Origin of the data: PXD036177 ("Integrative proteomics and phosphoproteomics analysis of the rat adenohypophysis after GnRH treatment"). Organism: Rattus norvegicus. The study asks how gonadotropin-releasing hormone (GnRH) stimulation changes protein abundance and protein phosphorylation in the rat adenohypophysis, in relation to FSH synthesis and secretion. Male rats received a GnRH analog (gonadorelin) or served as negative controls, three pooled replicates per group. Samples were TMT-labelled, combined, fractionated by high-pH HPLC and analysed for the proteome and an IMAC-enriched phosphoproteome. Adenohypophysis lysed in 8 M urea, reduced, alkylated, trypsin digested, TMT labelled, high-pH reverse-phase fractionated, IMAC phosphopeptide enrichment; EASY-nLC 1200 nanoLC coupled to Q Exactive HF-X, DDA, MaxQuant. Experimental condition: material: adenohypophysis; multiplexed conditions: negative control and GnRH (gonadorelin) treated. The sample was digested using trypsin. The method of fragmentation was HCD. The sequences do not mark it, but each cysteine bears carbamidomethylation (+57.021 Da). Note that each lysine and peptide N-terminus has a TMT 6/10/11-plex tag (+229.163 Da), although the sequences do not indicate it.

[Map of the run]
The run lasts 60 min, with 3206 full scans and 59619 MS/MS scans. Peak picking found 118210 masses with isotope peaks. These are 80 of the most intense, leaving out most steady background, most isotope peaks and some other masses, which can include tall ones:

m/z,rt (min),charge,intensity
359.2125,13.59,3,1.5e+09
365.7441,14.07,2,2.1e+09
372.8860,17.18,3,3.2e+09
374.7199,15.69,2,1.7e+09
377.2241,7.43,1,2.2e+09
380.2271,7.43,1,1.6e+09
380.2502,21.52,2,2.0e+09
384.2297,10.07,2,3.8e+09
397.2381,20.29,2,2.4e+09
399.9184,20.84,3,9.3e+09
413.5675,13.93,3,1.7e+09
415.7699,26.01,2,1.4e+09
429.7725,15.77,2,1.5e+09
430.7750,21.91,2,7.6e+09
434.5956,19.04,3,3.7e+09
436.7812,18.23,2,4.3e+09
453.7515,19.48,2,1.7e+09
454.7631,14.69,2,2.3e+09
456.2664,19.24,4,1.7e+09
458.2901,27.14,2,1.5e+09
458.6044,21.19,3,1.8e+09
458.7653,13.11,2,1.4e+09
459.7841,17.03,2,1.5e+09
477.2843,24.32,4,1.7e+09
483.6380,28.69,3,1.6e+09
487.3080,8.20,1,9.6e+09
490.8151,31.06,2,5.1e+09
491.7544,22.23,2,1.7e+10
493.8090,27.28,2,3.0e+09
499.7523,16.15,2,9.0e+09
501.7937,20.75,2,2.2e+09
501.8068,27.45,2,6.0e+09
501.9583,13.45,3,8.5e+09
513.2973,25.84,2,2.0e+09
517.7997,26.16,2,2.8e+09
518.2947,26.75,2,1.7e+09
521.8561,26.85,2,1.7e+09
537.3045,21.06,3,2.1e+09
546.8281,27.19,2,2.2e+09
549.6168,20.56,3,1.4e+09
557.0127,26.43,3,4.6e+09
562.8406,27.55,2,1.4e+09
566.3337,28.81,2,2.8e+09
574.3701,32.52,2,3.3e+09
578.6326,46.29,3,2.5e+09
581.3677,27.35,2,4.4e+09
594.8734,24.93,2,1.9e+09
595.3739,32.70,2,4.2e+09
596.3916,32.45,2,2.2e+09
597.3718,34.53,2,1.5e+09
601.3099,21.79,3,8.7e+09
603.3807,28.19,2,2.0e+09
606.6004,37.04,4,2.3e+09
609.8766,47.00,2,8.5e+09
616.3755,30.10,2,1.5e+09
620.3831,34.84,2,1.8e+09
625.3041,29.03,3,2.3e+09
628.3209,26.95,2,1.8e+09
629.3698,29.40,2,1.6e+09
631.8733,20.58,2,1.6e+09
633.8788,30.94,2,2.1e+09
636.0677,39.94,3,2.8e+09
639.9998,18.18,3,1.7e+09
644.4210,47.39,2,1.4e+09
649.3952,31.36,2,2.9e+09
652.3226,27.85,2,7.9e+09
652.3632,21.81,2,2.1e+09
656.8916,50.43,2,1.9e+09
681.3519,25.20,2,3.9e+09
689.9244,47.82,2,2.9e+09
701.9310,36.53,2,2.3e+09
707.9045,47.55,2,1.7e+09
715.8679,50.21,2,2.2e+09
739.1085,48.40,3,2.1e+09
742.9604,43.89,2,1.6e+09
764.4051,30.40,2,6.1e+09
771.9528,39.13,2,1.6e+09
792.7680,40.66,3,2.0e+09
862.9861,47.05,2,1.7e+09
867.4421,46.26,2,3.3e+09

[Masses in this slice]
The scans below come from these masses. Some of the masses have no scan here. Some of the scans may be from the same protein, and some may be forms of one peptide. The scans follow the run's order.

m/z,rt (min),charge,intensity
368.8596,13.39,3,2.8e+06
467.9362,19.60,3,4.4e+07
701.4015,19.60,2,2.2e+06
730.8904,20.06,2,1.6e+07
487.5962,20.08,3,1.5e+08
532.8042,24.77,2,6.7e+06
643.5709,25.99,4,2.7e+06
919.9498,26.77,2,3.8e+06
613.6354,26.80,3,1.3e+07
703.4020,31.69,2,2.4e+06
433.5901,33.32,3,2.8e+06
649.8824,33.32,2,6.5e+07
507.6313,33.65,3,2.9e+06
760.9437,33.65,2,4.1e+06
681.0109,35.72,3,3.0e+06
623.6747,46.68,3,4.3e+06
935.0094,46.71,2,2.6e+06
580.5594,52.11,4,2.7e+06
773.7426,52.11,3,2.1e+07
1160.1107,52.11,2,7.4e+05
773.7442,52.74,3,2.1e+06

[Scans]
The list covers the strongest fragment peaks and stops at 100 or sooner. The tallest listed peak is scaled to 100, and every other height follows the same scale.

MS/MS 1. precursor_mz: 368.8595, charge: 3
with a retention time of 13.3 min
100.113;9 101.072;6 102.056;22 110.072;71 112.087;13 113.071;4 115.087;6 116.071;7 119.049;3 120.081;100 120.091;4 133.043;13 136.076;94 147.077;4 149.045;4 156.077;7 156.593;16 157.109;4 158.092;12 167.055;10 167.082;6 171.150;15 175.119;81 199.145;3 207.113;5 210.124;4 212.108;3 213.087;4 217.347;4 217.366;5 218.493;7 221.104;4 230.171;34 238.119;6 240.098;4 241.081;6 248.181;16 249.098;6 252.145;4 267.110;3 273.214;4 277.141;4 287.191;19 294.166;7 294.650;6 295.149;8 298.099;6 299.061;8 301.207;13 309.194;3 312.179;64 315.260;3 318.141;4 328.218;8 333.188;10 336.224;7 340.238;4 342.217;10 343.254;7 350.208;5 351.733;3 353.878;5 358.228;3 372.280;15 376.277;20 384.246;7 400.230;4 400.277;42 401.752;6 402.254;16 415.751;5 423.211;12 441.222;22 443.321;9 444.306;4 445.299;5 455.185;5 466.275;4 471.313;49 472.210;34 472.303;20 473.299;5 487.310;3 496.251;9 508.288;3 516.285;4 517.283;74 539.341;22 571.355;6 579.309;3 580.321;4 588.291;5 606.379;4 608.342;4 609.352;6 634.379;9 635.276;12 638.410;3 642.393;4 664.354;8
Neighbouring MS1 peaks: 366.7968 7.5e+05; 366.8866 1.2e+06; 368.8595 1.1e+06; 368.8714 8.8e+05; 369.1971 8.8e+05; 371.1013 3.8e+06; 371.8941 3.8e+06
Annotation: 175.119 is y1, 312.179 is y2, 156.593 is y2(2+), 441.222 is y3, 588.291 is y4, 294.650 is y4(2+), 301.207 is b1, 402.254 is b2, 517.283 is b3, 664.354 is b4, 157.109 is y1-H2O, 158.092 is y1-NH3, 294.166 is y2-H2O, 295.149 is y2-NH3, 423.211 is y3-H2O, 212.108 is y3-H2O(2+), 384.246 is b2-H2O, 273.214 is a1, 102.056 is E immonium, 110.072 is H immonium, 112.087 is R-NH3 immonium, 120.081 is F immonium, 230.171 is whole tag
Candidates:
* ATDFEHR: 99%
From: ATP-dependent 6-phosphofructokinase, platelet type (Pfkp, P47860)

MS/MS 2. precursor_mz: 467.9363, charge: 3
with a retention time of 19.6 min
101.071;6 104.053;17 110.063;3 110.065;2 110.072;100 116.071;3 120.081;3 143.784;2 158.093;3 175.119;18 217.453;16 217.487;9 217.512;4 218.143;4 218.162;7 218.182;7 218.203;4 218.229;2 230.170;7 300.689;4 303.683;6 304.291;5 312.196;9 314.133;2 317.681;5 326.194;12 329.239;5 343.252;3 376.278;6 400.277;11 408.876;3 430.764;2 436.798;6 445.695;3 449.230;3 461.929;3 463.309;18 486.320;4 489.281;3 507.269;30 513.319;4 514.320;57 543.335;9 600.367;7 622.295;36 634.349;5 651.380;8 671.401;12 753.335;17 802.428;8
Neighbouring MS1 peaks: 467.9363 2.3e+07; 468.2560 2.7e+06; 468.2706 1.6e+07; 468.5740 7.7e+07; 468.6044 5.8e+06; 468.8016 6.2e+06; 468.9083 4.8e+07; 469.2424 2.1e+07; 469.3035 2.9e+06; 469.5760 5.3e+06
Annotation: 376.278 is y1, 463.309 is y2, 600.367 is y3, 300.689 is y3(2+), 343.252 is b1, 543.335 is b3, 671.401 is b4, 802.428 is b5, 461.929 is precursor-H2O(3+), 101.071 is Q immonium, 104.053 is M immonium, 110.072 is H immonium, 230.170 is whole tag
Candidates:
* IAEQMHSK: 98%
From: ATP-dependent 6-phosphofructokinase, platelet type (Pfkp, P47860)
Likely also present: VANHMDGFQR [z=3] - 175.119 is y1, 400.277 is b2, 507.269 is y4, 514.320 is b3, 622.295 is y5, 651.380 is b4, 753.335 is y6

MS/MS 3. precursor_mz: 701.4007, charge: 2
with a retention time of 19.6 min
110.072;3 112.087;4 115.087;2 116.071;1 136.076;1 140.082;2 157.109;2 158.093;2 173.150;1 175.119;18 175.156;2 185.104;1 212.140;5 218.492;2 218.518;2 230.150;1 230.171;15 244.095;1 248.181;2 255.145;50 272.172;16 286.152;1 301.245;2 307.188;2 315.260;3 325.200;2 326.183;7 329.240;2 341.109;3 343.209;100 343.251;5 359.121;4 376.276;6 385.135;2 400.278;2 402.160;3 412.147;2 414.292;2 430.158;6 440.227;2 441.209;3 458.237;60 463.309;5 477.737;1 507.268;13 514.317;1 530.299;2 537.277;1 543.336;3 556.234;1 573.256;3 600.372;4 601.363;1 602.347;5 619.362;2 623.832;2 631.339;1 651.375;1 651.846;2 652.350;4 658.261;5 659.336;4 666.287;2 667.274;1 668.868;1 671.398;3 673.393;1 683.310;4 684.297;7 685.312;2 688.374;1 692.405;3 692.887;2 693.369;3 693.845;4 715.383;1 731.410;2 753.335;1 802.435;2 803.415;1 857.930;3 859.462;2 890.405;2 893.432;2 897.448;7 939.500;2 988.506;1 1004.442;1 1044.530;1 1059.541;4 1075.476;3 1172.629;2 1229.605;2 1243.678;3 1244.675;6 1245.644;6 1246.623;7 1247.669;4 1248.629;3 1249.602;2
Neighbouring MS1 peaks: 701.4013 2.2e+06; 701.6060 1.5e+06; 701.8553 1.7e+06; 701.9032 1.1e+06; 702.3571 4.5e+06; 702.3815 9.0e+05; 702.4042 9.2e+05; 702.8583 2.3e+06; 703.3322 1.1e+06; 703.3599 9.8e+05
The same neutral mass as scan 2, at another charge and at about the same time. The peaks in common include scan 2's b1, b3, b4, b5, y1, y2 and y3.
Annotation: 376.276 is y1, 463.309 is y2, 600.372 is y3, 731.410 is y4, 859.462 is y5, 988.506 is y6, 1059.541 is y7, 343.251 is b1, 414.292 is b2, 543.336 is b3, 671.398 is b4, 802.435 is b5, 939.500 is b6, 315.260 is a1, 692.405 is precursor-H2O(2+), 692.887 is precursor-NH3(2+), 110.072 is H immonium, 230.171 is whole tag
Candidates:
* IAEQMHSK: 90%
From: ATP-dependent 6-phosphofructokinase, platelet type (Pfkp, P47860)

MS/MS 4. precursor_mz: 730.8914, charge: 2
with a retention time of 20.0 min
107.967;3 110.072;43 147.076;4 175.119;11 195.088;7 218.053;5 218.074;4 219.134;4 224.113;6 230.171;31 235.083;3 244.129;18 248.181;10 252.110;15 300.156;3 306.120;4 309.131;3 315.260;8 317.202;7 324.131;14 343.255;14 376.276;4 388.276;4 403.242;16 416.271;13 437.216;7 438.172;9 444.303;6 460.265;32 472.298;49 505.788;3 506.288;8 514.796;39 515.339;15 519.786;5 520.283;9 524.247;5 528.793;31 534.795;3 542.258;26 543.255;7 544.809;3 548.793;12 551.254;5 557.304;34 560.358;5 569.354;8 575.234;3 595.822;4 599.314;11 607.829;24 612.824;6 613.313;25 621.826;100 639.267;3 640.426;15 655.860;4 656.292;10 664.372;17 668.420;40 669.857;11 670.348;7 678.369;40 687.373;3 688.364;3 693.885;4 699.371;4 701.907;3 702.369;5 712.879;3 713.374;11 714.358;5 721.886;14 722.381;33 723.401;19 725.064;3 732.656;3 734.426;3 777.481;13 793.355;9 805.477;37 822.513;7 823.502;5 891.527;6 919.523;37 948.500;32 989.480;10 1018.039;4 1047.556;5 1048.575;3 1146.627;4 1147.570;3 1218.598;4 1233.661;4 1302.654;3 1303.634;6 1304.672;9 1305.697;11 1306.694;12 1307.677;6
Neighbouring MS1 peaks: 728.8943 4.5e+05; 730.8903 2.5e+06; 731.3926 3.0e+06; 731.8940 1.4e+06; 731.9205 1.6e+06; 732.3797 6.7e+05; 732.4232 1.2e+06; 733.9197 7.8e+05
Annotation: 219.134 is y2, 542.258 is y5, 793.355 is y7, 989.480 is y9, 343.255 is b1, 472.298 is b2, 569.354 is b3, 668.420 is b4, 805.477 is b5, 403.242 is b5(2+), 919.523 is b6, 460.265 is b6(2+), 528.793 is b7(2+), 557.304 is b8(2+), 621.826 is b9(2+), 678.369 is b10(2+), 524.247 is y5-H2O, 551.254 is y10-NH3(2+), 519.786 is b7-H2O(2+), 520.283 is b7-NH3(2+), 548.793 is b8-NH3(2+), 612.824 is b9-H2O(2+), 613.313 is b9-NH3(2+), 669.857 is b10-NH3(2+), 315.260 is a1, 444.303 is a2, 640.426 is a4, 777.481 is a5, 891.527 is a6, 721.886 is precursor-H2O(2+), 722.381 is precursor-NH3(2+), 195.088 is internal HG, 224.113 is internal HN-CO, 252.110 is internal HN, 300.156 is internal GEL, 306.120 is internal HGE-H2O, 309.131 is internal NHG, 324.131 is internal HGE, 437.216 is internal HGEL, 438.172 is internal NHGE, 110.072 is H immonium, 230.171 is whole tag
Candidates:
* LEPVHNHGELS: 99%
From: ATP-dependent 6-phosphofructokinase, platelet type (Pfkp, P47860)

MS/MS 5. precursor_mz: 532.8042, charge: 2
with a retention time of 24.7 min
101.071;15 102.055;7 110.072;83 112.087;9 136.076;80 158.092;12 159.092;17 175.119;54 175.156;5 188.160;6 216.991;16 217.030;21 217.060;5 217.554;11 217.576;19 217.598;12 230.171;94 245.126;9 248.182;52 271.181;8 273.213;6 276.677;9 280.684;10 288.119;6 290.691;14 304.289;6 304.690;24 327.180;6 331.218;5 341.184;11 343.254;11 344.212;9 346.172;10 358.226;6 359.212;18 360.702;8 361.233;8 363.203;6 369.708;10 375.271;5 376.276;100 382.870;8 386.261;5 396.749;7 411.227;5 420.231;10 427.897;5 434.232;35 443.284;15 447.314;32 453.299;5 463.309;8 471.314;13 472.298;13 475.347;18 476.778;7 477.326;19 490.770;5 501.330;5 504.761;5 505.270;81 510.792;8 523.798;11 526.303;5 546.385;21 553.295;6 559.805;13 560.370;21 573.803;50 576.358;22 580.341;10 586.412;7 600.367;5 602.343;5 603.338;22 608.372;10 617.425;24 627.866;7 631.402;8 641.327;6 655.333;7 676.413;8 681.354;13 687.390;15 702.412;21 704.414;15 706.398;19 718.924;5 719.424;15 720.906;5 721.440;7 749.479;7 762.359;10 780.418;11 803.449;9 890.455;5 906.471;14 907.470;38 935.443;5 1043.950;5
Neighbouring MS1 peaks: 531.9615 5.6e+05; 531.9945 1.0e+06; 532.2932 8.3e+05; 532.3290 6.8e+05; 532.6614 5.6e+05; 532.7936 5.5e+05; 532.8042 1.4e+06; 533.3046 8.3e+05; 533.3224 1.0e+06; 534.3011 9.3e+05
Annotation: 175.119 is y1, 363.203 is y3, 706.398 is y6, 359.212 is b1, 472.298 is b2, 603.338 is b3, 702.412 is b4, 803.449 is b5, 158.092 is y1-NH3, 245.126 is y2-NH3, 346.172 is y3-NH3, 331.218 is a1, 523.798 is precursor-H2O(2+), 102.055 is E immonium, 112.087 is R-NH3 immonium, 230.171 is whole tag
Candidates:
* ELMVTSR: 90%
From: FRY like transcription coactivator (Fryl, D3ZQY4)

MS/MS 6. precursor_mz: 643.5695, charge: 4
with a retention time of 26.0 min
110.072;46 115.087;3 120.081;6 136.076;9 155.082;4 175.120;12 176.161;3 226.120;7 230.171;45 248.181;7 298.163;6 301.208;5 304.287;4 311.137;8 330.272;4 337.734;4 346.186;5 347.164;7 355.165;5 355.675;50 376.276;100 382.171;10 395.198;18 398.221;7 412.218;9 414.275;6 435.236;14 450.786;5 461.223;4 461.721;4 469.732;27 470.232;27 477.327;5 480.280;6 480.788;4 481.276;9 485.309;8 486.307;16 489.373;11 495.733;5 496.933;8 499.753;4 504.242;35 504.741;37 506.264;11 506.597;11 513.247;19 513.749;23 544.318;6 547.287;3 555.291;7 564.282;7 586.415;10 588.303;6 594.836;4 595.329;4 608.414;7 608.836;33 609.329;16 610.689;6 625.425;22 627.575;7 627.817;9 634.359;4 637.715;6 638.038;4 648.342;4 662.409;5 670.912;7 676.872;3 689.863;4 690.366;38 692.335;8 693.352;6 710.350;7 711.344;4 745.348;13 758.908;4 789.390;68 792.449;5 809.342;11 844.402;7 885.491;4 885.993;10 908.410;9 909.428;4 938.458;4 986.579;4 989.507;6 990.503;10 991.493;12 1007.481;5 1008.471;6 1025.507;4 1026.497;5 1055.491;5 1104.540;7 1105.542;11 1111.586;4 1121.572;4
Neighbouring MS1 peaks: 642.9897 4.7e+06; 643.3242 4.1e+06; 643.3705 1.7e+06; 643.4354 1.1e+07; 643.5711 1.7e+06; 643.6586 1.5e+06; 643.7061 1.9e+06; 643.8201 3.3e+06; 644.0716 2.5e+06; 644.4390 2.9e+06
Annotation: 175.120 is y1, 809.342 is y7, 908.410 is y8, 1055.491 is y9, 480.280 is b5(2+), 544.318 is b7(2+), 608.836 is b8(2+), 690.366 is b9(2+), 758.908 is b10(2+), 506.264 is b10(3+), 555.291 is b11(3+), 588.303 is b12(3+), 1025.507 is b15(2+), 745.348 is y7-CH4SO, 991.493 is y9-CH4SO, 627.575 is precursor-CH4SO(4+), 110.072 is H immonium, 120.081 is F immonium, 136.076 is Y immonium, 230.171 is whole tag, 506.597 is b10(3+)+i
Candidates:
* KGEADGAEYHFVSAEEM[+15.9949]AR: 95%
From: 55 kDa erythrocyte membrane protein (Mpp1, Q6F6B2)

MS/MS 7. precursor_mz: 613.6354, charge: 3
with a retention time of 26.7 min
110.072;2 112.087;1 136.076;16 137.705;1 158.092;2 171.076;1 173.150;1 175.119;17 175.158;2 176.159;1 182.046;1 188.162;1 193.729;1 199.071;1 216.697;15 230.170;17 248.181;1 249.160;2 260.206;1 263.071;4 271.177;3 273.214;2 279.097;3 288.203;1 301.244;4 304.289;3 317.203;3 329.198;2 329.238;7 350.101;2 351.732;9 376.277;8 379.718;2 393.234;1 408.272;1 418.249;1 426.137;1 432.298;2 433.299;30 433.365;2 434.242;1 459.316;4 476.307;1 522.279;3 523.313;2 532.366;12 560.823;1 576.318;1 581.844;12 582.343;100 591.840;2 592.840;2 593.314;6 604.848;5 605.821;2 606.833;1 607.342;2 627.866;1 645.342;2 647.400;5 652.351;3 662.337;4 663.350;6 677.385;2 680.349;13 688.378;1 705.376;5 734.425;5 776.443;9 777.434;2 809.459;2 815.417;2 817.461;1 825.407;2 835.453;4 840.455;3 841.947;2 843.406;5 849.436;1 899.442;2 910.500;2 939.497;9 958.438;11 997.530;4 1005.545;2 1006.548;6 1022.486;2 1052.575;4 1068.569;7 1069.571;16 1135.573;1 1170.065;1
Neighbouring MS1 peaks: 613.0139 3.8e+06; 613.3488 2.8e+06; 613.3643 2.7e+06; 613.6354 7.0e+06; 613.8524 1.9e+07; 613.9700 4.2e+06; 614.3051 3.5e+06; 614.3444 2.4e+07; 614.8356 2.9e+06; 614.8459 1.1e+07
Annotation: 376.277 is y1, 433.299 is y2, 532.366 is y3, 647.400 is y4, 734.425 is y5, 393.234 is b1, 522.279 is b2, 593.314 is b3, 680.349 is b4, 843.406 is b5, 958.438 is b6, 817.461 is y6-CH4SO, 662.337 is b4-H2O, 825.407 is b5-H2O, 652.351 is a4, 815.417 is a5, 350.101 is internal DM[+15.9949]S, 426.137 is internal YDM[+15.9949], 136.076 is Y immonium, 230.170 is whole tag
Candidates:
* YEASYDM[+15.9949]SDVGK: 99%
From: ATP-dependent 6-phosphofructokinase, platelet type (Pfkp, P47860)

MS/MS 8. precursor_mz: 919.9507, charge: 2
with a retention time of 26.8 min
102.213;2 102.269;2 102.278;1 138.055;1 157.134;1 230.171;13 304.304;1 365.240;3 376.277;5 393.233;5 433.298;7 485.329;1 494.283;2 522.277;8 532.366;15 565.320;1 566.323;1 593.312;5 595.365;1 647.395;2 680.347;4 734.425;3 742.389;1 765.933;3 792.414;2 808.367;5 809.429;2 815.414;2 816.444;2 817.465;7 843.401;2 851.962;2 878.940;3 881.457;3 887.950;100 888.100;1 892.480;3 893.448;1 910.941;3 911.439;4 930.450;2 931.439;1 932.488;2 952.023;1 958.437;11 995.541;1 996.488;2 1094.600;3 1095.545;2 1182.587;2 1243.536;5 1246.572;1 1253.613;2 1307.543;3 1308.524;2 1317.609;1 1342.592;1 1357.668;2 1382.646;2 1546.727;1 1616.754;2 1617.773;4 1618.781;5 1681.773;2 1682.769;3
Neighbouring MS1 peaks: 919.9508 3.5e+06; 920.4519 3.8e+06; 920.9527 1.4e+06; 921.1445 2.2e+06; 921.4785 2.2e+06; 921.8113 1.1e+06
The same neutral mass as scan 7, in a different charge state and at about the same time. Shared peaks include scan 7's b4, b5, b6, y1, y2, y3, y4 and y5.
Annotation: 376.277 is y1, 433.298 is y2, 532.366 is y3, 647.395 is y4, 734.425 is y5, 881.457 is y6, 996.488 is y7, 1246.572 is y9, 1317.609 is y10, 393.233 is b1, 522.277 is b2, 593.312 is b3, 680.347 is b4, 843.401 is b5, 958.437 is b6, 1307.543 is b9, 817.465 is y6-CH4SO, 932.488 is y7-CH4SO, 1182.587 is y9-CH4SO, 1243.536 is b9-CH4SO, 365.240 is a1, 494.283 is a2, 565.320 is a3, 815.414 is a5, 887.950 is precursor-CH4SO(2+), 910.941 is precursor-H2O(2+), 911.439 is precursor-NH3(2+), 230.171 is whole tag
Candidates:
* YEASYDM[+15.9949]SDVGK: 99%
From: ATP-dependent 6-phosphofructokinase, platelet type (Pfkp, P47860)

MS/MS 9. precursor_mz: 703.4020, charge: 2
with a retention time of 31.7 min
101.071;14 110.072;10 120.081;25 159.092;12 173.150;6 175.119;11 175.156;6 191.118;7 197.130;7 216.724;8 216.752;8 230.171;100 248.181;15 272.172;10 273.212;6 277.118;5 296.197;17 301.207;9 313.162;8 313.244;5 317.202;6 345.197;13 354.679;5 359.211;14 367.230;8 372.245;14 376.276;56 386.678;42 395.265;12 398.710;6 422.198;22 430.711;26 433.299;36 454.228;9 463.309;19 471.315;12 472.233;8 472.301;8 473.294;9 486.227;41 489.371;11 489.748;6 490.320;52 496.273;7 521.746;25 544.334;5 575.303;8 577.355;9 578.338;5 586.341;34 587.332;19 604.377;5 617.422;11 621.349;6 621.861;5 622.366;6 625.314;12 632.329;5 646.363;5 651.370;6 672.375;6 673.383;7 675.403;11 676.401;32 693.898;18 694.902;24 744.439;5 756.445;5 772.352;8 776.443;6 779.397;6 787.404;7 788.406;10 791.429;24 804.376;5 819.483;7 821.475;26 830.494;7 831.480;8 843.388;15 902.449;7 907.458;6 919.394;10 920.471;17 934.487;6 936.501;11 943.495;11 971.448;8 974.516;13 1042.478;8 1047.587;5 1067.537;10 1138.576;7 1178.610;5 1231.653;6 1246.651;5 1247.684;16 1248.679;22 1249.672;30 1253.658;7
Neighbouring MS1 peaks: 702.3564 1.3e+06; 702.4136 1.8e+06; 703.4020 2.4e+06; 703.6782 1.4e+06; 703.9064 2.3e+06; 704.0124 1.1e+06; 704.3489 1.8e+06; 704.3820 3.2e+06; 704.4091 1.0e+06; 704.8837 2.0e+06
Annotation: 376.276 is y1, 463.309 is y2, 578.338 is y3, 819.483 is y5, 934.487 is y6, 1047.587 is y7, 359.211 is b1, 472.301 is b2, 587.332 is b3, 943.495 is b6, 101.071 is Q immonium, 230.171 is whole tag
Candidates:
* ELDQLDSK: 90%
From: Pre-mRNA cleavage complex 2 protein Pcf11 (Pcf11, A0A8I6GJT1)
Likely also present: HEEM[+15.9949]AQAFEDWNK [z=3] - 490.320 is y2, 496.273 is b2, 625.314 is b3, 676.401 is y3, 772.352 is b4, 791.429 is y4, 843.388 is b5, 920.471 is y5, 971.448 is b6, 1067.537 is y6, 1138.576 is y7

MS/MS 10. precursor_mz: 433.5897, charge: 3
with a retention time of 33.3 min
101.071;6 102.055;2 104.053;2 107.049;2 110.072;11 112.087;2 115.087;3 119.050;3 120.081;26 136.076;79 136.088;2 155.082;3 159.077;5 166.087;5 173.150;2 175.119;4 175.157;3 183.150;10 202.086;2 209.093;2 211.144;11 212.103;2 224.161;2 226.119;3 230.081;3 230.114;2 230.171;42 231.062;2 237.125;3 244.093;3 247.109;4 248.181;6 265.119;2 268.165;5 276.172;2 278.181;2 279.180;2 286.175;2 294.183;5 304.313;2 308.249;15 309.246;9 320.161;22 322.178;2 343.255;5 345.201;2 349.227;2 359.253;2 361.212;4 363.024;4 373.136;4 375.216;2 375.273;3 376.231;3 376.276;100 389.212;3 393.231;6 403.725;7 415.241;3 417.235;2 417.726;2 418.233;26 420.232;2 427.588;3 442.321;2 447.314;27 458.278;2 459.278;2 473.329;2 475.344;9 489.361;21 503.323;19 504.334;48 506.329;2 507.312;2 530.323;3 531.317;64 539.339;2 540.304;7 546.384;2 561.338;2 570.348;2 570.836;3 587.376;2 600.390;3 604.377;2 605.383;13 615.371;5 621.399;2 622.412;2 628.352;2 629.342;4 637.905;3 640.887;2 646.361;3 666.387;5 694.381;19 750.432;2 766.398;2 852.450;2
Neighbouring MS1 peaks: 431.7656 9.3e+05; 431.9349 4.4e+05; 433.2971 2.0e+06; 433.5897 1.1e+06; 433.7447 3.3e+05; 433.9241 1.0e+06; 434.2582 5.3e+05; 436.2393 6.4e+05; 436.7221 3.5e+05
Annotation: 376.276 is y1, 447.314 is y2, 224.161 is y2(2+), 504.334 is y3, 605.383 is y4, 361.212 is b1, 418.233 is b2, 531.317 is b3, 694.381 is b4, 852.450 is b6, 359.253 is y1-NH3, 587.376 is y4-H2O, 750.432 is y5-H2O, 503.323 is a3, 666.387 is a4, 427.588 is precursor-H2O(3+), 159.077 is internal TG, 212.103 is internal TGA-H2O, 230.114 is internal TGA, 237.125 is internal YT-CO, 247.109 is internal YT-H2O, 265.119 is internal YT, 104.053 is M immonium, 136.076 is Y immonium, 230.171 is whole tag
Candidates:
* MGIYTGAK: 99%
From: ATP-dependent 6-phosphofructokinase, platelet type (Pfkp, P47860)

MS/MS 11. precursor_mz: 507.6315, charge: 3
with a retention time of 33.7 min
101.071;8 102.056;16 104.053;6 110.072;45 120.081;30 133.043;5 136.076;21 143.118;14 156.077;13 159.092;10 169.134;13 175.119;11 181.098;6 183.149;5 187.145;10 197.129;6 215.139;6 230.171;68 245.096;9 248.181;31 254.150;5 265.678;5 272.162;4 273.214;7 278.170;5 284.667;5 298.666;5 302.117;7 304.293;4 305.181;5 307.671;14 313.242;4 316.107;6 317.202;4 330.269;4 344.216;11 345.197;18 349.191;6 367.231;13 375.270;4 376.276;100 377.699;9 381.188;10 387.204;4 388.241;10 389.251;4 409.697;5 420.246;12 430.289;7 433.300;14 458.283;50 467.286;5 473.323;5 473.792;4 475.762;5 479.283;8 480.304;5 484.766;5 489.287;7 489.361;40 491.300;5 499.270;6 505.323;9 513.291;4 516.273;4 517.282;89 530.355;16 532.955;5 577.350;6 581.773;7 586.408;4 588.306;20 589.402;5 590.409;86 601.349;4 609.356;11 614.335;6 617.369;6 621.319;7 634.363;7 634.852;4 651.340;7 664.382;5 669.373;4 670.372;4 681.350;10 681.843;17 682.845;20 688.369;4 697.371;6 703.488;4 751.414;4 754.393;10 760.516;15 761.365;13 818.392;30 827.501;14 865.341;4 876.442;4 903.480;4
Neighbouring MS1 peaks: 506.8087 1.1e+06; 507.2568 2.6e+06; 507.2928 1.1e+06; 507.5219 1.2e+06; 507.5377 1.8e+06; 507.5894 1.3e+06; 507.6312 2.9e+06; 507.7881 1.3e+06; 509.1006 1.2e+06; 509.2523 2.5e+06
Annotation: 376.276 is y1, 489.361 is y2, 590.409 is y3, 703.488 is y4, 760.516 is y5, 317.202 is b1, 388.241 is b2, 517.282 is b3, 614.335 is b4, 761.365 is b5, 818.392 is b6, 499.270 is b3-H2O, 697.371 is b5-CH4SO, 754.393 is b6-CH4SO, 489.287 is a3, 254.150 is internal GIT-H2O, 272.162 is internal GIT, 302.117 is internal PM[+15.9949]G, 102.056 is E immonium, 104.053 is M immonium, 230.171 is whole tag
Candidates:
* SAEPM[+15.9949]GITLK: 99%
From: 55 kDa erythrocyte membrane protein (Mpp1, Q6F6B2)

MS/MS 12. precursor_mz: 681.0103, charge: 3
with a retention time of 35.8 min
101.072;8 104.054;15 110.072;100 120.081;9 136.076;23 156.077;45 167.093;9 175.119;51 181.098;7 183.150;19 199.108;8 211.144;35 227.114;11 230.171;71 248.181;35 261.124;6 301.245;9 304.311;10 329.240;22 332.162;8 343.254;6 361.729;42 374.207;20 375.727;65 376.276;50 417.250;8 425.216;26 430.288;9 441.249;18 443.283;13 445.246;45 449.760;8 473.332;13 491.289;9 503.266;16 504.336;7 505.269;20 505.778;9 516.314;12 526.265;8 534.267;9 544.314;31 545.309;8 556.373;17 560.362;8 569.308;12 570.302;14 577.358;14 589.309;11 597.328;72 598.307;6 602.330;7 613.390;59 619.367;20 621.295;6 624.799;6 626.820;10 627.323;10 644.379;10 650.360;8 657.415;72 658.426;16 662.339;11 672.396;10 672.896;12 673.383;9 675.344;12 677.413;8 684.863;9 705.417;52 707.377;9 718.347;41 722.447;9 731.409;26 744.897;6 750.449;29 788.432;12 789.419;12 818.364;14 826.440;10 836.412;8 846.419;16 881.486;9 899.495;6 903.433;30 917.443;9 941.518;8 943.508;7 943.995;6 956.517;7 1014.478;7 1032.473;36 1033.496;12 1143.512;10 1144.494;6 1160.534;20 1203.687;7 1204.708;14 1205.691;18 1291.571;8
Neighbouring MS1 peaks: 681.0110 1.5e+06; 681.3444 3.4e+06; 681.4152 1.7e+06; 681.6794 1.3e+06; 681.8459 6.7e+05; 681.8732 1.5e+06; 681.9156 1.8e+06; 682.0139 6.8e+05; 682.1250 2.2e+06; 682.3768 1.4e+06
Annotation: 175.119 is y1, 534.267 is y4, 621.295 is y5, 718.347 is y6, 846.419 is y8, 903.433 is y9, 1032.473 is y10, 1160.534 is y11, 1291.571 is y12, 443.283 is b2, 556.373 is b3, 613.390 is b4, 750.449 is b5, 375.727 is b5(2+), 881.486 is b6, 441.249 is b6(2+), 505.269 is b7(2+), 598.307 is b9(2+), 626.820 is b10(2+), 662.339 is b11(2+), 1014.478 is y10-H2O, 1143.512 is y11-NH3, 589.309 is b9-H2O(2+), 722.447 is a5, 675.344 is precursor-NH3(3+), 332.162 is internal SPF, 101.072 is Q immonium, 104.054 is M immonium, 110.072 is H immonium, 120.081 is F immonium, 230.171 is whole tag, 627.323 is b10(2+)+i
Candidates:
* NVLGHMQQ[+0.9840]GGAPSPFDR: 95%
From: ATP-dependent 6-phosphofructokinase, platelet type (Pfkp, P47860)

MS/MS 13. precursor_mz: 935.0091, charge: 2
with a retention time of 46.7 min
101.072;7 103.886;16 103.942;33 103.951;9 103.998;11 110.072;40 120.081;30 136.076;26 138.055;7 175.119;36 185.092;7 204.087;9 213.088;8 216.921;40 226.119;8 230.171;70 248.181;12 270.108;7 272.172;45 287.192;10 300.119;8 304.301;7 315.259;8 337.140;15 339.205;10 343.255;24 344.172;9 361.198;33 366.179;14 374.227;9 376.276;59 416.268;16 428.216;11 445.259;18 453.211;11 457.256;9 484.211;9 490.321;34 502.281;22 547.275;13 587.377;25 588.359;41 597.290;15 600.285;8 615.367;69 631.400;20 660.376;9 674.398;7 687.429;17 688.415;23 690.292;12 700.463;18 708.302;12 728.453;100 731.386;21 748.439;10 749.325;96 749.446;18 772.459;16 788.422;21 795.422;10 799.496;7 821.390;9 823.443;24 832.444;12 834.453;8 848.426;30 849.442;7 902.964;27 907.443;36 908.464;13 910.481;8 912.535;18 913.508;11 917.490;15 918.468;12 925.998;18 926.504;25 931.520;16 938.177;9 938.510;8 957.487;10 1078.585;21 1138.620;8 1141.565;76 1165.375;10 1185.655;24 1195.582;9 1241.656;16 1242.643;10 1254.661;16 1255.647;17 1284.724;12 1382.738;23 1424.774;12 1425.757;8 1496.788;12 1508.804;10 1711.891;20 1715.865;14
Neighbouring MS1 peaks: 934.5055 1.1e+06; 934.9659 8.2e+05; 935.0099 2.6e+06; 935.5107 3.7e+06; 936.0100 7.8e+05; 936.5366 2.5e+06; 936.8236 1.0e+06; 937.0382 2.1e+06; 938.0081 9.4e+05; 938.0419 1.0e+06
Annotation: 175.119 is y1, 361.198 is y2, 731.386 is y5, 957.487 is y7, 1141.565 is y9, 1254.661 is y10, 1424.774 is y12, 287.192 is b1, 374.227 is b2, 445.259 is b3, 502.281 is b4, 615.367 is b5, 728.453 is b6, 912.535 is b8, 1138.620 is b10, 1508.804 is b13, 344.172 is y2-NH3, 600.285 is y4-H2O, 925.998 is precursor-H2O(2+), 926.504 is precursor-NH3(2+), 597.290 is internal PELQE, 101.072 is Q immonium, 230.171 is whole tag
Candidates:
* GSAGLLPSPELQEWR: 99%
From: 55 kDa erythrocyte membrane protein (Mpp1, Q6F6B2)

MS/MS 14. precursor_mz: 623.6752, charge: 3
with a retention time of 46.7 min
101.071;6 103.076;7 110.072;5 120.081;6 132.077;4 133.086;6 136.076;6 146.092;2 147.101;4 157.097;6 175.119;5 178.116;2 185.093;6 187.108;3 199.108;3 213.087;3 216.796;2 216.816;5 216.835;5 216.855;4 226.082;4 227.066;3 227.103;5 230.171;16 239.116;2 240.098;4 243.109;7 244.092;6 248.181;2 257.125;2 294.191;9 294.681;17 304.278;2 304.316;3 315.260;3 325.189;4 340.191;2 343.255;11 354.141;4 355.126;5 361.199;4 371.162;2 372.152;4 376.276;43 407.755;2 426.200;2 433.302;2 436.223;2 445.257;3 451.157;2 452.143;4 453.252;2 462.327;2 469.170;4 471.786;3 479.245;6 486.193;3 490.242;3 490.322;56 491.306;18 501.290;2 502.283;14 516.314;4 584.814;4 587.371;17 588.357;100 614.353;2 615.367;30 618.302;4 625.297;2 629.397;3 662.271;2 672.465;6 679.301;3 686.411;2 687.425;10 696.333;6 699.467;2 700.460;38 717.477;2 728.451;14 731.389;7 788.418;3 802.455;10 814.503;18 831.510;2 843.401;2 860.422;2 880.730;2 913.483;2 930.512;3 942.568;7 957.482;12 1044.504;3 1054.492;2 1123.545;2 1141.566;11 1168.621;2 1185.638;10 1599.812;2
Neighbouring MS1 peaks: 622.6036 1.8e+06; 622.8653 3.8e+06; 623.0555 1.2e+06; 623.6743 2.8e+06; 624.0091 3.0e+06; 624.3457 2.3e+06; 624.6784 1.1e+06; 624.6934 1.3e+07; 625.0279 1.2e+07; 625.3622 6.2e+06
Same neutral mass as scan 13, in a different charge state and at about the same time. The peaks in common include scan 13's b4, b5, b6, y1, y2, y5, y7 and y9.
Annotation: 175.119 is y1, 361.199 is y2, 490.242 is y3, 618.302 is y4, 731.389 is y5, 860.422 is y6, 957.482 is y7, 479.245 is y7(2+), 1044.504 is y8, 1141.566 is y9, 445.257 is b3, 502.283 is b4, 615.367 is b5, 728.451 is b6, 843.401 is y6-NH3, 1123.545 is y9-H2O, 587.371 is a5, 700.460 is a6, 101.071 is Q immonium, 230.171 is whole tag
Candidates:
* GSAGLLPSPELQEWR: 99%
From: 55 kDa erythrocyte membrane protein (Mpp1, Q6F6B2)

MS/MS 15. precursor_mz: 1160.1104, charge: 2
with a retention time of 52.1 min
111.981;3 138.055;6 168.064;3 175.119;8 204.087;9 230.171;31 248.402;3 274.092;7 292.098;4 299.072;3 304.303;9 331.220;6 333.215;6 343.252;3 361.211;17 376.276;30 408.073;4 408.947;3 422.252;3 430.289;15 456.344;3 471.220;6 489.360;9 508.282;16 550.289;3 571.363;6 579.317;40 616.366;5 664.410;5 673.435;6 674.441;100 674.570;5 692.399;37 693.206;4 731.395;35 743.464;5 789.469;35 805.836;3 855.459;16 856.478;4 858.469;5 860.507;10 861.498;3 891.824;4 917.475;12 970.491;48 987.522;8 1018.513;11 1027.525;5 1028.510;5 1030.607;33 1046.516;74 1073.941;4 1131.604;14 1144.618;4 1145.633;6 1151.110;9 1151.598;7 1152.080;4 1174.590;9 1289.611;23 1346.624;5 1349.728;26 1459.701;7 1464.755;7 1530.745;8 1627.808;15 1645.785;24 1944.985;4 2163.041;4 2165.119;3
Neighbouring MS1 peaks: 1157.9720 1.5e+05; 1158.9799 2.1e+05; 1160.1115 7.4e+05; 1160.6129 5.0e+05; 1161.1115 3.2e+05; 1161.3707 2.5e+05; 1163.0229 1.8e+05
Annotation: 376.276 is y1, 489.360 is y2, 674.441 is y4, 789.469 is y5, 860.507 is y6, 1030.607 is y8, 1145.633 is y9, 1349.728 is y11, 1464.755 is y12, 1627.808 is y13, 361.211 is b1, 508.282 is b2, 579.317 is b3, 692.399 is b4, 855.459 is b5, 970.491 is b6, 1027.525 is b7, 1174.590 is b8, 1289.611 is b9, 1346.624 is b10, 1459.701 is b11, 1530.745 is b12, 1645.785 is b13, 333.215 is a1, 664.410 is a4, 1151.110 is precursor-H2O(2+), 1151.598 is precursor-NH3(2+), 230.171 is whole tag
Candidates:
* MFAIYDGFDGLAN[+0.9840]GQIK: 99%
From: ATP-dependent 6-phosphofructokinase, platelet type (Pfkp, P47860)

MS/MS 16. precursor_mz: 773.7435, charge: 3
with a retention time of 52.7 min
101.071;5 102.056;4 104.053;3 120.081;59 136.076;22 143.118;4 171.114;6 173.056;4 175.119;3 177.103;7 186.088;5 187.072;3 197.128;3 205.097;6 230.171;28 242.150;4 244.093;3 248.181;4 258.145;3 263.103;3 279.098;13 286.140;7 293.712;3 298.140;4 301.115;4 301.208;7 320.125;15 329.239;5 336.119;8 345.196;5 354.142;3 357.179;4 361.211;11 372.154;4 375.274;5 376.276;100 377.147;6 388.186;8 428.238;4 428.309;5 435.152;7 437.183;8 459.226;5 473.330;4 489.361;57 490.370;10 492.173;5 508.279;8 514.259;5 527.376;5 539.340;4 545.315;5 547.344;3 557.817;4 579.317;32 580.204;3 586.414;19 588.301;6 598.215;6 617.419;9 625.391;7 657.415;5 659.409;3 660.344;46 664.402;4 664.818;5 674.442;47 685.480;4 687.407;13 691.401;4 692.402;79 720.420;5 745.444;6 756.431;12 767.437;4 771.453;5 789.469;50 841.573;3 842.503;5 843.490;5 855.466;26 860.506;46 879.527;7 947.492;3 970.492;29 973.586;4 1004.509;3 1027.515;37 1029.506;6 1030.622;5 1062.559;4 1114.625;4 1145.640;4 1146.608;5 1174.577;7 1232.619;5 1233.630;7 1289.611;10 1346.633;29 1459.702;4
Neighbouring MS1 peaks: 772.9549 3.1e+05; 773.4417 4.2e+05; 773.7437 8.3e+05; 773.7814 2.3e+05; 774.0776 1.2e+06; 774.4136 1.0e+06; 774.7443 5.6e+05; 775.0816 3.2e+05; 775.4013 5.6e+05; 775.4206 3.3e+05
The same neutral mass as scan 15, in a different charge state. Shared peaks include that scan's b9, b10, y1, y2, y4, y5, y6 and y9.
Annotation: 376.276 is y1, 489.361 is y2, 617.419 is y3, 674.442 is y4, 789.469 is y5, 860.506 is y6, 973.586 is y7, 1145.640 is y9, 361.211 is b1, 508.279 is b2, 579.317 is b3, 692.402 is b4, 855.466 is b5, 970.492 is b6, 1027.515 is b7, 1174.577 is b8, 1289.611 is b9, 1346.633 is b10, 657.415 is y4-NH3, 664.402 is a4, 143.118 is internal GL-CO, 171.114 is internal GL, 173.056 is internal DG, 177.103 is internal GF-CO, 186.088 is internal GQ, 187.072 is internal AN[+0.9840], 205.097 is internal GF, 242.150 is internal QI, 244.093 is internal AN[+0.9840]G, 263.103 is internal FD, 279.098 is internal YD, 286.140 is internal DGL, 301.115 is internal N[+0.9840]GQ, 320.125 is internal DGF, 336.119 is internal YDG, 357.179 is internal DGLA, 372.154 is internal AN[+0.9840]GQ, 377.147 is internal GFDG, 435.152 is internal DGFD, 101.071 is Q immonium, 104.053 is M immonium, 120.081 is F immonium, 136.076 is Y immonium, 230.171 is whole tag
Candidates:
* MFAIYDGFDGLAN[+0.9840]GQIK: 99%
From: ATP-dependent 6-phosphofructokinase, platelet type (Pfkp, P47860)

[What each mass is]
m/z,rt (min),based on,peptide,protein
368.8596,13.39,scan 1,ATDFEHR,Pfkp
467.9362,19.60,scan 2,IAEQMHSK,Pfkp
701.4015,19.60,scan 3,IAEQMHSK,Pfkp
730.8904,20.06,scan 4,LEPVHNHGELS,Pfkp
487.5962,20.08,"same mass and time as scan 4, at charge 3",LEPVHNHGELS,Pfkp
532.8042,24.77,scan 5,ELMVTSR,Fryl
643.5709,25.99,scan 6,KGEADGAEYHFVSAEEM[+15.9949]AR,Mpp1
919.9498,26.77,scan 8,YEASYDM[+15.9949]SDVGK,Pfkp
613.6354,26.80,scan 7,YEASYDM[+15.9949]SDVGK,Pfkp
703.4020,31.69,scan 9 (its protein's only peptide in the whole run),ELDQLDSK,Pcf11 (rests on one peptide)
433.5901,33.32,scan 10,MGIYTGAK,Pfkp
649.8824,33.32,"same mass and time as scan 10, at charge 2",MGIYTGAK,Pfkp
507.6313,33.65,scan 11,SAEPM[+15.9949]GITLK,Mpp1
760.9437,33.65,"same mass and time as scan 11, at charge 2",SAEPM[+15.9949]GITLK,Mpp1
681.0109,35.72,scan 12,NVLGHMQQ[+0.9840]GGAPSPFDR,Pfkp
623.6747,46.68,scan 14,GSAGLLPSPELQEWR,Mpp1
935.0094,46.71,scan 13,GSAGLLPSPELQEWR,Mpp1
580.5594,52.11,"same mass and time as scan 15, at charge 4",MFAIYDGFDGLAN[+0.9840]GQIK,Pfkp
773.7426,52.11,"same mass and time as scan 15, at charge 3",MFAIYDGFDGLAN[+0.9840]GQIK,Pfkp
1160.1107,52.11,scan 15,MFAIYDGFDGLAN[+0.9840]GQIK,Pfkp
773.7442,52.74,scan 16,MFAIYDGFDGLAN[+0.9840]GQIK,Pfkp

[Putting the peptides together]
- Scans 1, 2, 3, 4, 7, 8, 10, 12, 15 and 16: 7 peptides of ATP-dependent 6-phosphofructokinase, platelet type (Pfkp, P47860). These scans cover residues 49-56, 443-459, 491-498, 667-683, 738-744 and 764-786 of its 788 residues.
- Scans 6, 11, 13 and 14: 3 peptides of 55 kDa erythrocyte membrane protein (Mpp1, Q6F6B2). These scans cover residues 78-87, 214-228 and 324-342 of its 467 residues.